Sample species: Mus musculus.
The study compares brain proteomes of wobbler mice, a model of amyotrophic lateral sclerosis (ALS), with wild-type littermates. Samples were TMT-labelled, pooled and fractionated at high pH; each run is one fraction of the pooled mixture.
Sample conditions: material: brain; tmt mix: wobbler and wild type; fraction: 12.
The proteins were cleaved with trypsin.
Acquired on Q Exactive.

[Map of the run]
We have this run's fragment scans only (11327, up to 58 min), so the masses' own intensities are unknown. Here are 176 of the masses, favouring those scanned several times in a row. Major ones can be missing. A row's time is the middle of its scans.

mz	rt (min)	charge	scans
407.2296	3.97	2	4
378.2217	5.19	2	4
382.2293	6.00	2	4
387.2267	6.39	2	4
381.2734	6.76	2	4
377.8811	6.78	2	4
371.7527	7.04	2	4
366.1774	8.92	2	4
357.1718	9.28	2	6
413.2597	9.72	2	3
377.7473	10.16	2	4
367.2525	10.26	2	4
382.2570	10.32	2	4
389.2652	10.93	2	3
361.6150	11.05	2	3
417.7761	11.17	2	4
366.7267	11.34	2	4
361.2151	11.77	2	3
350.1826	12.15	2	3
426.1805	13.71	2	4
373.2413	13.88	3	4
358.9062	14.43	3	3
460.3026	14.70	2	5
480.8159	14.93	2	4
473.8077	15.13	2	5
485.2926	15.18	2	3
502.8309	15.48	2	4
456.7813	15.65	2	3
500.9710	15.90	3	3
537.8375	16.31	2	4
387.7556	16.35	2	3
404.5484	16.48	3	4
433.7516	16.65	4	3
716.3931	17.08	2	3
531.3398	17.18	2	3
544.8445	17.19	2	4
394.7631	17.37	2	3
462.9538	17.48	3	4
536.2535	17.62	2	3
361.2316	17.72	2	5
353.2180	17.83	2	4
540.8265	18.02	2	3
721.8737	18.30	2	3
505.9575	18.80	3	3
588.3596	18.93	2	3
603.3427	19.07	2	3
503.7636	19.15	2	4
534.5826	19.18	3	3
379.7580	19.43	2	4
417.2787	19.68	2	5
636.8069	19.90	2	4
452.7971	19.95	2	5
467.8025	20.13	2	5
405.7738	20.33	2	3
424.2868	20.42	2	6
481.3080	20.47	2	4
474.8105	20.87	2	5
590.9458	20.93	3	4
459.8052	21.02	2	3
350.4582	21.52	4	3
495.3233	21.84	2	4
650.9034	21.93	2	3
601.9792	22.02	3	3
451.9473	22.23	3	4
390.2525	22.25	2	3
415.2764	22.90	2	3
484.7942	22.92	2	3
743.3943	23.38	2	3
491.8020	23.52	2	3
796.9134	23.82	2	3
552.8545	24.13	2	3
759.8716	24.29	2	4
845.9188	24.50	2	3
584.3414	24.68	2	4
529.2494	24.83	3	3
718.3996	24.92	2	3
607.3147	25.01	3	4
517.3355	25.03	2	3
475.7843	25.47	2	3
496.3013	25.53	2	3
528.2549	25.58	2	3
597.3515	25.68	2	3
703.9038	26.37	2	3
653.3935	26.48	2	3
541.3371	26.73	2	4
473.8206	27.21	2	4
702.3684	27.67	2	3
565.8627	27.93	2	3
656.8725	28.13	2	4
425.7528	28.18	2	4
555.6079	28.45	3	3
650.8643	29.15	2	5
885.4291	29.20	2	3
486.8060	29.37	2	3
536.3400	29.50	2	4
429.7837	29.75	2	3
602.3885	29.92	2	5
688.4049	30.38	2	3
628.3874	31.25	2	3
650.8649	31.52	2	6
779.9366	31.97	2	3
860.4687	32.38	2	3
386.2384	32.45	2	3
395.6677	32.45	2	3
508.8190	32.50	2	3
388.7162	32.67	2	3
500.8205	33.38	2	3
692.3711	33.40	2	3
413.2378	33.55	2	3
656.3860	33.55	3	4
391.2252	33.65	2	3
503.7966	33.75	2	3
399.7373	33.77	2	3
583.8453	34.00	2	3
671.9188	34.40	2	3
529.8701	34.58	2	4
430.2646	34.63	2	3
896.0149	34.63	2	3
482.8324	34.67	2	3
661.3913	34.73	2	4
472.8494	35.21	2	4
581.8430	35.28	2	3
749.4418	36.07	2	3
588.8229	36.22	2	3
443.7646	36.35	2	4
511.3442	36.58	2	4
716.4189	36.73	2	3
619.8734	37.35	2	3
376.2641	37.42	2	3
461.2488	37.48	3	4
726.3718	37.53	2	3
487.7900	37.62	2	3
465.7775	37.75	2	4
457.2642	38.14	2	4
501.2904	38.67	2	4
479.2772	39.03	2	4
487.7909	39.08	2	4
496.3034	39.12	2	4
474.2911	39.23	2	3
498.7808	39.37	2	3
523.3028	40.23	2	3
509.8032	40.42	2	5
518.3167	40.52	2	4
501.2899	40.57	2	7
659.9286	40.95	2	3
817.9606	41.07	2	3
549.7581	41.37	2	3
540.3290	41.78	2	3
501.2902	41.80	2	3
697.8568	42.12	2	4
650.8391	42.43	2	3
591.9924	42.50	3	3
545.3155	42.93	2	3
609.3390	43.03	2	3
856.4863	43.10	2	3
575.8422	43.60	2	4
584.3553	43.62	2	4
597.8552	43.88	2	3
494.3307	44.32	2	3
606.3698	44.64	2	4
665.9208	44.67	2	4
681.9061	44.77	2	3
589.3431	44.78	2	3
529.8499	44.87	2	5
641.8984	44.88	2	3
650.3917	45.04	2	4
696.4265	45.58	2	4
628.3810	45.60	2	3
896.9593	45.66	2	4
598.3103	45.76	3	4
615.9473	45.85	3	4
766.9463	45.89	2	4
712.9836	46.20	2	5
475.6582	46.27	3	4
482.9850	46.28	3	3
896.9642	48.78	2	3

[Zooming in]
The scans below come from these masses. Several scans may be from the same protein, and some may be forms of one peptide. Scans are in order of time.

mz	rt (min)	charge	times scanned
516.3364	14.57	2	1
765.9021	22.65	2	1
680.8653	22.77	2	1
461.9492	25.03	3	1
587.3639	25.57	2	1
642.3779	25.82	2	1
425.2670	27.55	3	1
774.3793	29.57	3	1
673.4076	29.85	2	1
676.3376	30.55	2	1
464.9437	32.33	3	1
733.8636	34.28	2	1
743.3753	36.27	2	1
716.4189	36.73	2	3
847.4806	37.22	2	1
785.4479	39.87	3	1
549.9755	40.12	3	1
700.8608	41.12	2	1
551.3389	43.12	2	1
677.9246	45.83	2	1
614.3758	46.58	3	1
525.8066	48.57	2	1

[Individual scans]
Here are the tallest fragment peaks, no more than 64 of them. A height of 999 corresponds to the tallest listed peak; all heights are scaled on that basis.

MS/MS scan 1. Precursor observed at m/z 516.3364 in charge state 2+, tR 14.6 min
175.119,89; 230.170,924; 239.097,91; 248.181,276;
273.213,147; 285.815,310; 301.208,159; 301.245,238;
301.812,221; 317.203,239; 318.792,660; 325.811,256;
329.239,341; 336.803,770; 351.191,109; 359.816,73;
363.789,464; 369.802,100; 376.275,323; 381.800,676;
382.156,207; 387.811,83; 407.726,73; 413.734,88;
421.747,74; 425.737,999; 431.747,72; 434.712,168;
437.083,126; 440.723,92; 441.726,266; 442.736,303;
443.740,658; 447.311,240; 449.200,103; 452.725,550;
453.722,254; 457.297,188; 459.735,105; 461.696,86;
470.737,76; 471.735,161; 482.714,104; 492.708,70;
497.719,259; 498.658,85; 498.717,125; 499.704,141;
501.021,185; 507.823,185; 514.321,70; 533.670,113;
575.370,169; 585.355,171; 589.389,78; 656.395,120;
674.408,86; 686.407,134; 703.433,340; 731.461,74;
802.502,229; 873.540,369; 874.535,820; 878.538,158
Marked peaks: 230.170 tag ion | 273.213 a1 | 301.208 b1 | 376.275 y1 | 447.311 y2 | 507.823 precursor-NH3^2+ | 514.321 b4 | 585.355 b5 | 589.389 y4 | 656.395 b6 | 731.461 y6
Match: [+229.1629]-AAAAAAK[+229.1629], probable, 90%

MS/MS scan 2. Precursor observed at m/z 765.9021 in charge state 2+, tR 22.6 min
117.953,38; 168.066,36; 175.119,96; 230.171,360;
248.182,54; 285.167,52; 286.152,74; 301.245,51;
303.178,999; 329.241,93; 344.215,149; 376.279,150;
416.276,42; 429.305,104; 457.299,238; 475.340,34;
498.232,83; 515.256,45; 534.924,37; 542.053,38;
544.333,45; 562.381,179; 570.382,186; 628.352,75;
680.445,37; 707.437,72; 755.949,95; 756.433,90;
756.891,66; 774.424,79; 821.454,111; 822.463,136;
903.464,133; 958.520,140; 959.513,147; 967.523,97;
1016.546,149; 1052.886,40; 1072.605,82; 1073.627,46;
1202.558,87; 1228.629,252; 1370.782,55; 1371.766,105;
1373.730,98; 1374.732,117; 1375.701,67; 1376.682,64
Marked peaks: 175.119 y1 | 230.171 tag ion | 285.167 y2-H2O | 286.152 y2-NH3 | 301.245 a1 | 303.178 y2 | 329.241 b1 | 416.276 b2 | 498.232 y4-NH3 | 515.256 y4 | 544.333 b3 | 628.352 y5 | 756.891 precursor-H2O^2+ | 774.424 b5 | 903.464 b6 | 1016.546 b7 | 1202.558 y10 | 1228.629 b9
Match: [+229.1629]-VSQTEEIPDQR, secure, 99%
Likely co-fragmented peptide: [+229.1629]-NIIHGSDSVK[+229.1629]/2 at m/z 764.45, with 376.279 y1 | 457.299 b2 | 562.381 y3 | 570.382 b3 | 707.437 b4 | 821.454 y6 | 958.520 y7

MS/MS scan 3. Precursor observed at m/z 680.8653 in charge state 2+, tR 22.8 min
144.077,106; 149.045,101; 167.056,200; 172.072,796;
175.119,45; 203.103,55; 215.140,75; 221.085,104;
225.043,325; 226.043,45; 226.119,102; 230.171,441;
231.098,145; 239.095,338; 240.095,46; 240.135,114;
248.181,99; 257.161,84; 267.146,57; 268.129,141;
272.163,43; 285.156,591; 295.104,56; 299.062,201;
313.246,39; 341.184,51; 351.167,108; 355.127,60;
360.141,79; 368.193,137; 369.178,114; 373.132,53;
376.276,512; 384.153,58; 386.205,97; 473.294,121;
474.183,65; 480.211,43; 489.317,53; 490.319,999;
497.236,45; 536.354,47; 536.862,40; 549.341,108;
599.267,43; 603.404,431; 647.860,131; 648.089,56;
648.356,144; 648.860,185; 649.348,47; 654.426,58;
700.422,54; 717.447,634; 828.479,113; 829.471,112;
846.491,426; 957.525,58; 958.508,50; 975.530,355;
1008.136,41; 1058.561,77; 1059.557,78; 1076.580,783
Marked peaks: 144.077 a2 | 172.072 b2 | 203.103 int TE-CO | 215.140 int IT | 230.171 tag ion | 231.098 int TE | 257.161 a3 | 267.146 b3-H2O | 268.129 b3-NH3 | 272.163 int GIT | 285.156 b3 | 360.141 int TEE | 368.193 b4-H2O | 369.178 b4-NH3 | 376.276 y1 | 386.205 b4 | 473.294 y2-NH3 | 474.183 int TEEN | 490.319 y2 | 497.236 b5-H2O | 603.404 y3 | 700.422 y4-NH3 | 717.447 y4 | 828.479 y5-H2O | 829.471 y5-NH3 | 846.491 y5 | 957.525 y6-H2O | 958.508 y6-NH3 | 975.530 y6 | 1058.561 y7-H2O | 1059.557 y7-NH3 | 1076.580 y7
Match: NGITEENLNK[+229.1629], secure, 99%

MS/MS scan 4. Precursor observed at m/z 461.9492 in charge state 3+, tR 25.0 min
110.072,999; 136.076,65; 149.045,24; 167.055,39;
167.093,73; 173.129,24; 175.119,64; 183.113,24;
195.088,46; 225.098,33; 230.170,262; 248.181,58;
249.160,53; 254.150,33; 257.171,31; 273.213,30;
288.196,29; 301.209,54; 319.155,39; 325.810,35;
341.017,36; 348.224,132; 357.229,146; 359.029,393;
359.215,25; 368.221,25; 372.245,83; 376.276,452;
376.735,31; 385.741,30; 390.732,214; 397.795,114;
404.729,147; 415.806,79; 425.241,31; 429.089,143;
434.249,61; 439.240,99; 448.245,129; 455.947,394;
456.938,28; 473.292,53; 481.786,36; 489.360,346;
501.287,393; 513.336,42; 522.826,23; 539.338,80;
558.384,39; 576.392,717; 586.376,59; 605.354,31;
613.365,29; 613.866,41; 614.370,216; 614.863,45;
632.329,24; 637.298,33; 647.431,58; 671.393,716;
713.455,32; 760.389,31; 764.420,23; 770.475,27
Marked peaks: 110.072 Imm-H | 167.093 int GH-CO | 195.088 int GH | 225.098 int HS | 230.170 tag ion | 273.213 a1 | 301.209 b1 | 348.224 y4-H2O^2+ | 357.229 y4^2+ | 372.245 b2 | 376.276 y1 | 376.735 y5-H2O^2+ | 385.741 y5^2+ | 404.729 b6^2+ | 439.240 b7-H2O^2+ | 448.245 b7^2+ | 455.947 precursor-H2O^3+ | 473.292 a3 | 489.360 y2 | 501.287 b3 | 558.384 y3-H2O | 576.392 y3 | 586.376 a4 | 614.370 b4 | 671.393 b5 | 713.455 y4 | 770.475 y5
Match: [+229.1629]-AAELGHSLK[+229.1629], secure, 99%

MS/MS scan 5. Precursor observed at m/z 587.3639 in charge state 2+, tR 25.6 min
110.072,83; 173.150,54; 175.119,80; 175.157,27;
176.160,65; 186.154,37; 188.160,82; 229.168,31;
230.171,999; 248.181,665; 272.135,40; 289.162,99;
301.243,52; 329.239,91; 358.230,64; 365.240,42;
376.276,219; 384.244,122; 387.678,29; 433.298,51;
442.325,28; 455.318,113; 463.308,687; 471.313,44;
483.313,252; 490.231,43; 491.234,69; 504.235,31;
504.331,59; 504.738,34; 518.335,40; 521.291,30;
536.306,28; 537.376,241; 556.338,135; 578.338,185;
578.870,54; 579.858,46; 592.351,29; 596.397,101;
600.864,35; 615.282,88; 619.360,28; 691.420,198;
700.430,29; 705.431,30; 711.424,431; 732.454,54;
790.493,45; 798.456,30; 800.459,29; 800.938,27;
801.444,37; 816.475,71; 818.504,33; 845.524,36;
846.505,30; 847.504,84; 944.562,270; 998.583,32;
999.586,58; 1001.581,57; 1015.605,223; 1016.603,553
Marked peaks: 230.171 tag ion | 376.276 y1 | 384.244 b2 | 455.318 a3 | 463.308 y2 | 483.313 b3 | 578.338 y3 | 596.397 b4 | 691.420 y4 | 711.424 b5 | 790.493 y5 | 798.456 b6 | 847.504 y6
Match: [+229.1629]-PGVIDSK[+229.1629], secure, 99%

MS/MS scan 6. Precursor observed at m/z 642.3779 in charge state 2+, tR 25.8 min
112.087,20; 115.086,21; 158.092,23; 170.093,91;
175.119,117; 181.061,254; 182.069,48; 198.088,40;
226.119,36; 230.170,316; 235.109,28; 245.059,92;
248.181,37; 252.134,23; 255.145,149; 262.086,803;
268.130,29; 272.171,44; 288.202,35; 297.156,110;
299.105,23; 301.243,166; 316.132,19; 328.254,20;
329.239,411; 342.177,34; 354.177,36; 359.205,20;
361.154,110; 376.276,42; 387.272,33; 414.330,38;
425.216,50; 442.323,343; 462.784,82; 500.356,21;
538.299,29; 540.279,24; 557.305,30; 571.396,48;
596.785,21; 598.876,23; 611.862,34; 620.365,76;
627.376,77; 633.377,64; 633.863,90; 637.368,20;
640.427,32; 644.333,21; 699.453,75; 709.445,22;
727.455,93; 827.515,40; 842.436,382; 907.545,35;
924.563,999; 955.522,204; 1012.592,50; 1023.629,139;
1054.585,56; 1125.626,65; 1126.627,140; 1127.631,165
Marked peaks: 112.087 Imm-R-NH3 | 158.092 y1-NH3 | 175.119 y1 | 230.170 tag ion | 255.145 y2-NH3 | 272.171 y2 | 301.243 a1 | 329.239 b1 | 342.177 y3-NH3 | 359.205 y3 | 414.330 a2 | 442.323 b2 | 540.279 y5-NH3 | 557.305 y5 | 633.377 precursor-H2O^2+ | 633.863 precursor-NH3^2+ | 640.427 b4 | 644.333 y6 | 709.445 b5-H2O | 727.455 b5 | 842.436 y8 | 907.545 b7-H2O | 955.522 y9 | 1012.592 b8
Match: [+229.1629]-VLPTSPTSPR, secure, 99%

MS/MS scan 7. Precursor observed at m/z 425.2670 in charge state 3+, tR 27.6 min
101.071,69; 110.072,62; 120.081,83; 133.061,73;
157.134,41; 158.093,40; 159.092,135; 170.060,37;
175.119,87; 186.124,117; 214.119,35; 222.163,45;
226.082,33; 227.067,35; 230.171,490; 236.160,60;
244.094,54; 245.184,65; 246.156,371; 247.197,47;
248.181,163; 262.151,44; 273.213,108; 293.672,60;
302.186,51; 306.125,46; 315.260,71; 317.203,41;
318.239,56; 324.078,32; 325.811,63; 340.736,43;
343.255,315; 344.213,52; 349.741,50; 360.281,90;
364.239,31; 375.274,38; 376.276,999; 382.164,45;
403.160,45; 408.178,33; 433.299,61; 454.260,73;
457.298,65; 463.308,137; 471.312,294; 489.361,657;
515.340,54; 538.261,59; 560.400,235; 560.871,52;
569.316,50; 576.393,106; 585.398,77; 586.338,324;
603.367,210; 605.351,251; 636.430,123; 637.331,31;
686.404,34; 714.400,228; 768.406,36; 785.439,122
Marked peaks: 101.071 Imm-Q | 230.171 tag ion | 244.094 int QD | 245.184 y2^2+ | 315.260 a1 | 343.255 b1 | 376.276 y1 | 471.312 b2 | 489.361 y2 | 560.400 y3 | 569.316 b3-NH3 | 586.338 b3 | 686.404 a4 | 714.400 b4 | 768.406 b5-NH3 | 785.439 b5
Match: [+229.1629]-LQDQALK[+229.1629], probable, 95%

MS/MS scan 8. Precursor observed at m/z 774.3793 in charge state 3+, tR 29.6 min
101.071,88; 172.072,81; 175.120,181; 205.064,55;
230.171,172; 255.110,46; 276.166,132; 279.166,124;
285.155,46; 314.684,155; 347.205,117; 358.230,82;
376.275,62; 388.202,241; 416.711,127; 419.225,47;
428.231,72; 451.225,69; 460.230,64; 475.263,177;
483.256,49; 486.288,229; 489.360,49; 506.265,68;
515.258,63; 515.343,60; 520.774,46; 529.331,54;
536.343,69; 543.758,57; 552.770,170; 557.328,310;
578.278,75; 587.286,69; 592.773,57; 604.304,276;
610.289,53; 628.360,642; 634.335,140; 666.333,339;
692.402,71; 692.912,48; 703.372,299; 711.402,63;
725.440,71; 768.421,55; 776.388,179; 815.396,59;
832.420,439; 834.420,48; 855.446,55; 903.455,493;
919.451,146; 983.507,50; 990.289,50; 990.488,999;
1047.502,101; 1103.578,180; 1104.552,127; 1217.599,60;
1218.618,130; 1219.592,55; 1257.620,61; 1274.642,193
Marked peaks: 101.071 Imm-Q | 172.072 int GN | 175.120 y1 | 205.064 int M[+15.9949]G | 230.171 tag ion | 276.166 y2 | 285.155 int GNL | 347.205 y3 | 358.230 b1 | 416.711 y7^2+ | 475.263 y4 | 486.288 b2 | 529.331 a3 | 557.328 b3 | 587.286 y5-NH3 | 604.304 y5 | 628.360 b4 | 703.372 y6 | 711.402 b5-CH4SO | 768.421 b6-CH4SO | 815.396 b6-NH3 | 832.420 b6 | 903.455 y8 | 919.451 b7 | 983.507 b8-CH4SO | 990.488 y9 | 1047.502 b8 | 1103.578 y10 | 1104.552 b9 | 1217.599 y11 | 1257.620 y12-NH3 | 1274.642 y12
Match: [+229.1629]-QQAAM[+15.9949]GSQGNLSAEVEQATR, secure, 99%

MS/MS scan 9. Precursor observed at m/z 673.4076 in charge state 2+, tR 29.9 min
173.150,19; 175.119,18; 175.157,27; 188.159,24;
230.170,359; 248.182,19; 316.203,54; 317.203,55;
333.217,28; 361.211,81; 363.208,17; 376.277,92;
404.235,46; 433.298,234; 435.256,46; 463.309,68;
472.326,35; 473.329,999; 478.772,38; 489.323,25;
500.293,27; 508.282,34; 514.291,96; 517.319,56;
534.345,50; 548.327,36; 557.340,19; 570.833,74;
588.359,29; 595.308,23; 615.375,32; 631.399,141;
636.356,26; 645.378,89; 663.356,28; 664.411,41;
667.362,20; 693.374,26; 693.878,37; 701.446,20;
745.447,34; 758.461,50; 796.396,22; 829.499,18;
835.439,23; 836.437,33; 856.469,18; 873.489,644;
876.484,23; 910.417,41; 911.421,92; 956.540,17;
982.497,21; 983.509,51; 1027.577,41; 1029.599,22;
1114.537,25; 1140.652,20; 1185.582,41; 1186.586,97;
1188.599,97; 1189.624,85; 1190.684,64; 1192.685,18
Marked peaks: 230.170 tag ion | 317.203 b1 | 376.277 y1 | 404.235 b2 | 473.329 y2 | 489.323 a3 | 517.319 b3 | 588.359 y3 | 645.378 b4 | 701.446 y4 | 758.461 b5 | 829.499 y5 | 856.469 b6-NH3 | 873.489 b6
Match: [+229.1629]-SSLQLDPK[+229.1629], secure, 99%
Likely co-fragmented peptide: [+229.1629]-RPISADSAIMNPASK[+229.1629]/3 at m/z 672.71, with 463.309 y2 | 534.345 y3 | 631.399 y4 | 876.484 y6 | 956.540 b7 | 1027.577 b8 | 1140.652 b9

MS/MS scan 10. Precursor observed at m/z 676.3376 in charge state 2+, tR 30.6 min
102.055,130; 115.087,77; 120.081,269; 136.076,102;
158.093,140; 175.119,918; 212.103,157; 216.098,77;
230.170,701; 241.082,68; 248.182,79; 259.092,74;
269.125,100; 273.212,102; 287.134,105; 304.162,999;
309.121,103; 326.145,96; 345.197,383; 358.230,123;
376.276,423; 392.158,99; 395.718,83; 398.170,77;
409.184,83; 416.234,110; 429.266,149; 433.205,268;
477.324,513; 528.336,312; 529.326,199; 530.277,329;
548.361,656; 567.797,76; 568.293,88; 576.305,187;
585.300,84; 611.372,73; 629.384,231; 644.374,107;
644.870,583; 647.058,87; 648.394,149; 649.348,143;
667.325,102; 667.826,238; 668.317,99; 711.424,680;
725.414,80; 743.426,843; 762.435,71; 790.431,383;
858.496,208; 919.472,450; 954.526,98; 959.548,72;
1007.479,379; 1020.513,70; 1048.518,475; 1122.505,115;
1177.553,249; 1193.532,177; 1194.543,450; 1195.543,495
Marked peaks: 102.055 Imm-E | 120.081 Imm-F | 158.093 y1-NH3 | 175.119 y1 | 230.170 tag ion | 287.134 y2-NH3 | 304.162 y2 | 345.197 b1 | 416.234 b2 | 433.205 y3 | 530.277 b3 | 667.826 precursor-NH3^2+ | 762.435 a5 | 790.431 b5 | 919.472 b6 | 1007.479 y8 | 1020.513 a7 | 1048.518 b7 | 1177.553 b8
Match: [+229.1629]-DANFLEEER, secure, 99%

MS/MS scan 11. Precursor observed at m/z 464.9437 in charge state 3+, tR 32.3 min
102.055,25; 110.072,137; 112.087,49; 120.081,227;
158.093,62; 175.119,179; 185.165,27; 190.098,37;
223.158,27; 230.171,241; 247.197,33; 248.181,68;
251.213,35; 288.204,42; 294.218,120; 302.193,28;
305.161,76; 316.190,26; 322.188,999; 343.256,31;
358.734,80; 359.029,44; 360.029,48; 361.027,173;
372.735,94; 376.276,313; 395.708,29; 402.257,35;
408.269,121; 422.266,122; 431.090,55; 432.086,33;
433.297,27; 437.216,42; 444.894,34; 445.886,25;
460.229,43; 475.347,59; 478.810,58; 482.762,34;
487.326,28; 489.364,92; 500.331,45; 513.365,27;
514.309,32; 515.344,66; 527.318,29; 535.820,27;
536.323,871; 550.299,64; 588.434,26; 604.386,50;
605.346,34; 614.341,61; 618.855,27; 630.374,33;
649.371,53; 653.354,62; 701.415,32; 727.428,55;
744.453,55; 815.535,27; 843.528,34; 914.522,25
Marked peaks: 112.087 Imm-R-NH3 | 120.081 Imm-F | 158.093 y1-NH3 | 175.119 y1 | 230.171 tag ion | 305.161 y2-NH3 | 316.190 b4^2+ | 322.188 y2 | 372.735 b5^2+ | 422.266 b6^2+ | 437.216 y3 | 478.810 b7^2+ | 527.318 b8-H2O^2+ | 536.323 b8^2+ | 550.299 y4 | 614.341 b4-NH3 | 649.371 y5 | 727.428 b5-NH3 | 744.453 b5 | 815.535 a6 | 843.528 b6
Match: [+229.1629]-RSGTLVIDFR, secure, 99%

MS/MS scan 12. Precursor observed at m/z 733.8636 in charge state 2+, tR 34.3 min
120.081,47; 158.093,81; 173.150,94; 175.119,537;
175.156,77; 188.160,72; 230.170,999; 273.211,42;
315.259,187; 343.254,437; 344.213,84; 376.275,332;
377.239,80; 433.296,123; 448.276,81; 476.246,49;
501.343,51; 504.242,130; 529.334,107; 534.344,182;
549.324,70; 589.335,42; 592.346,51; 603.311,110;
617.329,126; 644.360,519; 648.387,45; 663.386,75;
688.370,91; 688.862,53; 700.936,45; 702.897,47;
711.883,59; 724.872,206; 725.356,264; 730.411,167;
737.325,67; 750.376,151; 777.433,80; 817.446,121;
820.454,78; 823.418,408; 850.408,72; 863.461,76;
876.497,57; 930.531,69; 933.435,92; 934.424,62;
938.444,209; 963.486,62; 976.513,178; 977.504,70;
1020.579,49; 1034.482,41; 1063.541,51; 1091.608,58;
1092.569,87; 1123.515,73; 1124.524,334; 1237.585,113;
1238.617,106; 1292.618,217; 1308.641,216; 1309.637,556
Marked peaks: 158.093 y1-NH3 | 175.119 y1 | 230.170 tag ion | 344.213 b1 | 476.246 a2 | 504.242 b2 | 589.335 a3 | 617.329 b3 | 725.356 precursor-NH3^2+ | 730.411 b4 | 737.325 y6 | 817.446 b5 | 850.408 y7 | 930.531 b6 | 963.486 y8 | 1123.515 y9 | 1292.618 b9
Match: [+229.1629]-NC[+57.0215]LLSLC[+57.0215]SDR, secure, 99%
Likely co-fragmented peptide: [+229.1629]-LWDC[+57.0215]ETGK[+229.1629]/2 at m/z 733.89, with 376.275 y1 | 433.296 y2 | 529.334 b2 | 534.344 y3 | 644.360 b3 | 663.386 y4 | 823.418 y5 | 933.435 b5 | 938.444 y6 | 1034.482 b6 | 1124.524 y7

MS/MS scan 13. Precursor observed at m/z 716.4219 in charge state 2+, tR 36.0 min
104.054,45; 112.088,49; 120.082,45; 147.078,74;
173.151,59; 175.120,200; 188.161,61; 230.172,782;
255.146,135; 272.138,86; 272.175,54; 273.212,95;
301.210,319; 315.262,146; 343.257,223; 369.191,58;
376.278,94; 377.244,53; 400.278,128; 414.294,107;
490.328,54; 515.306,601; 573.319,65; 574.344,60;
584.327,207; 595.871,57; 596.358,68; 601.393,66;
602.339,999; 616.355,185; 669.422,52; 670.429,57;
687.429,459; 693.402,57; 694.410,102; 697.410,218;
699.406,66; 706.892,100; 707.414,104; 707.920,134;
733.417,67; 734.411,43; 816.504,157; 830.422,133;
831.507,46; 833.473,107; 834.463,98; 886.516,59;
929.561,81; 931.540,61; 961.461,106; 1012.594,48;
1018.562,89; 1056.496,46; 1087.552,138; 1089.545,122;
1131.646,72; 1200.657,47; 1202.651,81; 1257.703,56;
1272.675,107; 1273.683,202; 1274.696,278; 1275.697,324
Marked peaks: 112.088 Imm-R-NH3 | 175.120 y1 | 230.172 tag ion | 272.138 y2-NH3 | 273.212 a1 | 301.210 b1 | 414.294 b2 | 616.355 b4 | 707.414 precursor-H2O^2+ | 707.920 precursor-NH3^2+ | 816.504 y7 | 929.561 b7 | 1012.594 b8-H2O | 1018.562 y9 | 1131.646 y10
Match: [+229.1629]-AISDTLVTINR, secure, 99%

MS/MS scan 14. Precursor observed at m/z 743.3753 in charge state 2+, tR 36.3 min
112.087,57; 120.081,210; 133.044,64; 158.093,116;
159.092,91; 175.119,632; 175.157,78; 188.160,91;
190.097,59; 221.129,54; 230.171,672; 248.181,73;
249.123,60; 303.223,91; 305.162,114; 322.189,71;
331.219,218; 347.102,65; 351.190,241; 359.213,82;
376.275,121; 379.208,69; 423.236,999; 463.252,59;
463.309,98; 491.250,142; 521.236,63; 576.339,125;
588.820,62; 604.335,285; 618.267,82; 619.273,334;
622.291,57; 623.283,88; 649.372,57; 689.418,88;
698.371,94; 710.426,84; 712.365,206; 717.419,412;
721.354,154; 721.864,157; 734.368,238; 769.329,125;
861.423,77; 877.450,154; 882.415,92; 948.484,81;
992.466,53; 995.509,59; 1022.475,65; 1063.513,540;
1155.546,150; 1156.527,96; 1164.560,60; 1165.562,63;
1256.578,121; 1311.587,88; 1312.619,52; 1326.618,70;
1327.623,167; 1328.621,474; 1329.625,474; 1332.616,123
Marked peaks: 112.087 Imm-R-NH3 | 120.081 Imm-F | 133.044 Imm-C(cam) | 158.093 y1-NH3 | 175.119 y1 | 221.129 int TF-CO | 230.171 tag ion | 249.123 int TF | 303.223 a1 | 305.162 y2-NH3 | 322.189 y2 | 331.219 b1 | 347.102 int C[+57.0215]AD | 423.236 y3 | 463.252 a2 | 491.250 b2 | 521.236 y4-NH3 | 576.339 a3 | 604.335 b3 | 717.419 b4 | 734.368 precursor-H2O^2+ | 769.329 y6 | 877.450 b5 | 882.415 y7 | 948.484 b6 | 995.509 y8 | 1063.513 b7 | 1164.560 b8 | 1165.562 b8 isotope
Match: [+229.1629]-TC[+57.0215]LIC[+57.0215]ADTFR, secure, 99%

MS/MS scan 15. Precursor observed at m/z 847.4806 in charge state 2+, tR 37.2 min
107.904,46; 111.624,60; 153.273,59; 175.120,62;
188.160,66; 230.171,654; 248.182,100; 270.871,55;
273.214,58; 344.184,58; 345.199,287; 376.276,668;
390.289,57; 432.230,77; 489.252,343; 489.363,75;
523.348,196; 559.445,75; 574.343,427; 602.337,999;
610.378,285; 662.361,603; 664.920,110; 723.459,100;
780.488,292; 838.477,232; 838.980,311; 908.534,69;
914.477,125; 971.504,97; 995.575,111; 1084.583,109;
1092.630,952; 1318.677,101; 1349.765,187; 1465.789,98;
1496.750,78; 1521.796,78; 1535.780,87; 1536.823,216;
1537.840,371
Marked peaks: 230.171 tag ion | 345.199 b1 | 376.276 y1 | 432.230 b2 | 489.252 b3 | 523.348 y2 | 574.343 a4 | 602.337 b4 | 610.378 y3 | 723.459 y4 | 780.488 y5 | 838.477 precursor-H2O^2+ | 838.980 precursor-NH3^2+ | 908.534 y6 | 914.477 b7 | 971.504 b8 | 995.575 y7 | 1084.583 b9 | 1092.630 y8 | 1318.677 b11 | 1349.765 y11
Match: [+229.1629]-DSGLPSQGLSFK[+229.1629], secure, 99%

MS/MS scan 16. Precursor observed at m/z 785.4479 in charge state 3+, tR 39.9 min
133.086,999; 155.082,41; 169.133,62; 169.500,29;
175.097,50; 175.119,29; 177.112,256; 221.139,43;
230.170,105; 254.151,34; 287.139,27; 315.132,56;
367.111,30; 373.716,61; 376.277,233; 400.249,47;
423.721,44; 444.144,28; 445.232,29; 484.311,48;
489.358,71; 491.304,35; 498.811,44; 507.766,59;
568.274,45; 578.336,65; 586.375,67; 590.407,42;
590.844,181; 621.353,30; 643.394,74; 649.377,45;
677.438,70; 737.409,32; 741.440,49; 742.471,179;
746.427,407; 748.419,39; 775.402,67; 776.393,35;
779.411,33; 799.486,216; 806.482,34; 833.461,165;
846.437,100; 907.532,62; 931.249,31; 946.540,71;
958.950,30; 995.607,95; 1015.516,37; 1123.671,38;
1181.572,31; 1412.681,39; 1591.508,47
Marked peaks: 230.170 tag ion | 254.151 int VGP | 315.132 int QGE | 373.716 y5^2+ | 376.277 y1 | 491.304 y2 | 578.336 y3 | 586.375 b4 | 643.394 b5 | 649.377 y4 | 742.471 b6 | 746.427 y5 | 799.486 b7 | 833.461 y6 | 946.540 y7 | 995.607 b9 | 1123.671 b10
Match: [+229.1629]-LTAAGVGPVQGEVLSPASDK[+229.1629], secure, 99%

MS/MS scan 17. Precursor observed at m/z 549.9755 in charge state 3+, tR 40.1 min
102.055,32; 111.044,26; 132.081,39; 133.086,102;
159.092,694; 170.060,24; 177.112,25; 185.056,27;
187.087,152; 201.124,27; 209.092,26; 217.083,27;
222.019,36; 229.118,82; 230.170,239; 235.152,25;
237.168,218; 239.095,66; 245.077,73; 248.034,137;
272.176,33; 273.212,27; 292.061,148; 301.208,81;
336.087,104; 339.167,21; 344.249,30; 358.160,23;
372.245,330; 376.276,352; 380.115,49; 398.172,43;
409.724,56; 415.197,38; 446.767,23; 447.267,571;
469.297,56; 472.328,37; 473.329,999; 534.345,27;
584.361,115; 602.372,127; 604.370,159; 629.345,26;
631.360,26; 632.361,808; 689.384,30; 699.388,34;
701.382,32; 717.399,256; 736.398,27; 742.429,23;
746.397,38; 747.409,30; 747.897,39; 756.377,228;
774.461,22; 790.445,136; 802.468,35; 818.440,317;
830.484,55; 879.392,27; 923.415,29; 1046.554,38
Marked peaks: 102.055 Imm-E | 159.092 Imm-W | 201.124 int LD-CO | 217.083 int DE-CO | 229.118 int LD | 230.170 tag ion | 237.168 y2^2+ | 245.077 int DE | 273.212 a1 | 301.208 b1 | 344.249 a2 | 358.160 int LDE | 372.245 b2 | 376.276 y1 | 415.197 int WLD | 469.297 b3 | 473.329 y2 | 584.361 y3-H2O | 602.372 y3 | 604.370 a4 | 632.361 b4 | 699.388 y4-H2O | 717.399 y4 | 790.445 a5 | 818.440 b5 | 830.484 y5 | 1046.554 b7
Match: [+229.1629]-AAPYWLDEPK[+229.1629], secure, 99%

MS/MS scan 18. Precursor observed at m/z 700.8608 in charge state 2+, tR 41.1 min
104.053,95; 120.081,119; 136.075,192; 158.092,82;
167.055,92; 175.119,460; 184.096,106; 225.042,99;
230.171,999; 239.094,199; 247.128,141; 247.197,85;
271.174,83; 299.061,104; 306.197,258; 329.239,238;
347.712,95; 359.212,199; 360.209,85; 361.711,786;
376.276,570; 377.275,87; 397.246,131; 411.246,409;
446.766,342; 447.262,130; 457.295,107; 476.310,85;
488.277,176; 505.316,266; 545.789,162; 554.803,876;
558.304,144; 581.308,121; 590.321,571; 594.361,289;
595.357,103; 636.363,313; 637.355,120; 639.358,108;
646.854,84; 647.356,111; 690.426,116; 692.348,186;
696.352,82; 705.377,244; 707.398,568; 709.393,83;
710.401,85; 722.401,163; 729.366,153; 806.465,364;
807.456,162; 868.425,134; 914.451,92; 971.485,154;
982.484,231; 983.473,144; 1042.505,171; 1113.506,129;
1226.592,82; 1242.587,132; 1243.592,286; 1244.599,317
Marked peaks: 104.053 Imm-M | 120.081 Imm-F | 136.075 Imm-Y | 158.092 y1-NH3 | 175.119 y1 | 230.171 tag ion | 271.174 y2-NH3 | 359.212 b1 | 558.304 b3 | 692.348 precursor-NH3^2+ | 696.352 y5 | 705.377 b4 | 868.425 b5 | 914.451 y7 | 982.484 b6 | 1042.505 y8 | 1113.506 b7 | 1226.592 b8
Match: [+229.1629]-EQAFYNMLR, secure, 99%

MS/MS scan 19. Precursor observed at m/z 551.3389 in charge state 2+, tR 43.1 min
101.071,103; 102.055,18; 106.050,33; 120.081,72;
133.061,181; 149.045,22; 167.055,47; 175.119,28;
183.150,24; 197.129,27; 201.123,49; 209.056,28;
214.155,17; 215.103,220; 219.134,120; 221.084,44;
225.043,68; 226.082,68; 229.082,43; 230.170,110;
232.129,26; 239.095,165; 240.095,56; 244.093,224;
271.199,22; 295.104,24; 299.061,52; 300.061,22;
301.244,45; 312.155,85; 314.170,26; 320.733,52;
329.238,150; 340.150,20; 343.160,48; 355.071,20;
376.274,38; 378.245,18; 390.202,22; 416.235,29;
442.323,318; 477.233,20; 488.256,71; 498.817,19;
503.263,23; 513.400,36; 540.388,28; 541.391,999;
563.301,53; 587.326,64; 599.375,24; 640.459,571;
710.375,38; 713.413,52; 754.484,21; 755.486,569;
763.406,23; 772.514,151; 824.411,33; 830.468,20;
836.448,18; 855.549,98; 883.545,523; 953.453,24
Marked peaks: 101.071 Imm-Q | 106.050 y1 | 201.123 y2-H2O | 215.103 int VD | 219.134 y2 | 230.170 tag ion | 244.093 int DQ | 301.244 a1 | 314.170 int VVD | 329.238 b1 | 343.160 int VDQ | 442.323 b2 | 513.400 a3 | 541.391 b3 | 640.459 b4 | 755.486 b5 | 855.549 a6 | 883.545 b6
Match: [+229.1629]-VLVVDQLS, secure, 99%

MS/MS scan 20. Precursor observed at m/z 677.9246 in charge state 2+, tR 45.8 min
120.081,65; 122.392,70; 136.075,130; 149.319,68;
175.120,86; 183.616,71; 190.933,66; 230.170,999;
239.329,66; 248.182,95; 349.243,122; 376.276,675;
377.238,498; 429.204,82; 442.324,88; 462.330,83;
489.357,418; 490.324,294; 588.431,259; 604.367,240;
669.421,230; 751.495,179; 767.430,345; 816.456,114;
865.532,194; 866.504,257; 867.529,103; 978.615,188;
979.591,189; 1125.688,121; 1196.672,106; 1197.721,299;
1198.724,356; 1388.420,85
Marked peaks: 120.081 Imm-F | 136.075 Imm-Y | 230.170 tag ion | 349.243 a1 | 376.276 y1 | 377.238 b1 | 462.330 a2 | 489.357 y2 | 490.324 b2 | 588.431 y3 | 604.367 b3 | 669.421 precursor-NH3^2+ | 751.495 y4 | 767.430 b4 | 865.532 y5 | 866.504 b5 | 978.615 y6 | 979.591 b6
Match: [+229.1629]-FINYVIK[+229.1629], secure, 99%

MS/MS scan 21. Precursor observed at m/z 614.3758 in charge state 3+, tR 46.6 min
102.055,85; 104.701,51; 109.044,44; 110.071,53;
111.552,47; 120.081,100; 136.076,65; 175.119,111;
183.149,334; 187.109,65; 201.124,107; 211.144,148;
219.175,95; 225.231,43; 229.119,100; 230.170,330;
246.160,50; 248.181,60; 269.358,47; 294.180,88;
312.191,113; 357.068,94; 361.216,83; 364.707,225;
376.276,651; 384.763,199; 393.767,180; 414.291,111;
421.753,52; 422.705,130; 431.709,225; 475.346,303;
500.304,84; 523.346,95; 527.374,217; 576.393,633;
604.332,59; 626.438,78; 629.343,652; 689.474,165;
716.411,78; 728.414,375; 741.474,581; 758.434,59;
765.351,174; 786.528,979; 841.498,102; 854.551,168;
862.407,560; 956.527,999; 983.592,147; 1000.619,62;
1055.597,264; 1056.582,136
Marked peaks: 102.055 Imm-E | 183.149 int PL-CO | 201.124 int TV | 211.144 int PL | 229.119 int EV | 230.170 tag ion | 294.180 int PLT-H2O | 312.191 int PLT | 376.276 y1 | 384.763 y5-H2O^2+ | 393.767 y5^2+ | 475.346 y2 | 500.304 b3 | 576.393 y3 | 629.343 b4 | 689.474 y4 | 728.414 b5 | 786.528 y5 | 841.498 b6 | 956.527 b7 | 983.592 y7-NH3 | 1000.619 y7 | 1055.597 b8
Match: [+229.1629]-GVNEVLDVPLTVK[+229.1629], secure, 99%

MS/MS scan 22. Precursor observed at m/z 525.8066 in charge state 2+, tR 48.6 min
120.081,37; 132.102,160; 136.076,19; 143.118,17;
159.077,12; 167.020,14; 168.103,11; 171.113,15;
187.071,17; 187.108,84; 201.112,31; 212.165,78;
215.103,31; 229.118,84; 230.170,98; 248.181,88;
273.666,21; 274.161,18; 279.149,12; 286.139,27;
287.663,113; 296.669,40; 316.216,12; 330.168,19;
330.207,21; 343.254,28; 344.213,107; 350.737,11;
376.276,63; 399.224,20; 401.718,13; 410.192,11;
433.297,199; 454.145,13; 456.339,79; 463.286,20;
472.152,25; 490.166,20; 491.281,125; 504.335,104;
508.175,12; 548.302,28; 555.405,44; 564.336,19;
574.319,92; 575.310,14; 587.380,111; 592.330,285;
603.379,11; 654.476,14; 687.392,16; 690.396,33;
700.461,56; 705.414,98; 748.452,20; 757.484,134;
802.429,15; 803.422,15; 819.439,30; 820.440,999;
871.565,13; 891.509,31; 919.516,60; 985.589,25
Marked peaks: 120.081 Imm-F | 132.102 y1 | 187.108 int DV-CO | 215.103 int DV | 229.118 int LD | 230.170 tag ion | 316.216 a1 | 330.168 int TLD | 344.213 b1 | 463.286 a2 | 491.281 b2 | 564.336 a3 | 574.319 b3-H2O | 592.330 b3 | 705.414 b4 | 802.429 b5-H2O | 820.440 b5 | 891.509 a6 | 919.516 b6
Match: [+229.1629]-NFTLDVI, secure, 99%

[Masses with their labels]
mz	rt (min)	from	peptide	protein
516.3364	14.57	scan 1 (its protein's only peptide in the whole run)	[+229.1629]-AAAAAAK[+229.1629]	Rpl14 (or a close relative) (rests on one peptide)
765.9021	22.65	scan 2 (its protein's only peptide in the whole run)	[+229.1629]-VSQTEEIPDQR	Camsap1 (rests on one peptide)
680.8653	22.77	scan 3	NGITEENLNK[+229.1629]	Stxbp1
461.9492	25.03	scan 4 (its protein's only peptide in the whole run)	[+229.1629]-AAELGHSLK[+229.1629]	Alg11 (rests on one peptide)
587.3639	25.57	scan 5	[+229.1629]-PGVIDSK[+229.1629]	Dlg2
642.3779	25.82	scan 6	[+229.1629]-VLPTSPTSPR	Shank1
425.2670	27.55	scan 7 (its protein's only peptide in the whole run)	[+229.1629]-LQDQALK[+229.1629]	Septin4 (rests on one peptide)
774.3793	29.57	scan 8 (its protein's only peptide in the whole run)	[+229.1629]-QQAAM[+15.9949]GSQGNLSAEVEQATR	Atp6v1g2 (rests on one peptide)
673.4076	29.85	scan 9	[+229.1629]-SSLQLDPK[+229.1629]	Asap1
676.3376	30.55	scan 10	[+229.1629]-DANFLEEER	Shank1
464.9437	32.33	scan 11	[+229.1629]-RSGTLVIDFR	Nfasc
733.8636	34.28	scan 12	[+229.1629]-NC[+57.0215]LLSLC[+57.0215]SDR	Zyg11b
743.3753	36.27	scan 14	[+229.1629]-TC[+57.0215]LIC[+57.0215]ADTFR	Srp54
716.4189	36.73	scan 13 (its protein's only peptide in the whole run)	[+229.1629]-AISDTLVTINR	Ica1l (rests on one peptide)
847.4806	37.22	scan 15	[+229.1629]-DSGLPSQGLSFK[+229.1629]	Dlg2
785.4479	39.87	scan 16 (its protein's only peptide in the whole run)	[+229.1629]-LTAAGVGPVQGEVLSPASDK[+229.1629]	Epb41l1 (rests on one peptide)
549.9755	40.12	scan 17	[+229.1629]-AAPYWLDEPK[+229.1629]	Nfasc
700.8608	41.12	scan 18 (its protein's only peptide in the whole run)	[+229.1629]-EQAFYNMLR	Ripor1 (rests on one peptide)
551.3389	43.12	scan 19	[+229.1629]-VLVVDQLS	Stxbp1
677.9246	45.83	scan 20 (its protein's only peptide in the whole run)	[+229.1629]-FINYVIK[+229.1629]	Npl (rests on one peptide)
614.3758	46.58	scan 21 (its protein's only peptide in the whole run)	[+229.1629]-GVNEVLDVPLTVK[+229.1629]	Dus3l (rests on one peptide)
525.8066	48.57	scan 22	[+229.1629]-NFTLDVI	RO60

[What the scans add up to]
- Scans 3 and 19: 2 peptides of Syntaxin-binding protein 1 (Stxbp1, O08599). These scans cover residues 30-37 and 416-425 of its 594 residues.
- Scans 5 and 15: 2 peptides of Disks large homolog 2 (Dlg2, Q91XM9). These scans cover residues 552-563 and 619-625 of its 852 residues.
- Scans 6 and 10: 2 peptides of SH3 and multiple ankyrin repeat domains protein 1 (Shank1, D3YZU1). These scans cover residues 128-136 and 1532-1541 of its 2167 residues.
- Scans 11 and 17: 2 peptides of Neurofascin (Nfasc, Q810U3). These scans cover residues 95-104 and 335-344 of its 1240 residues.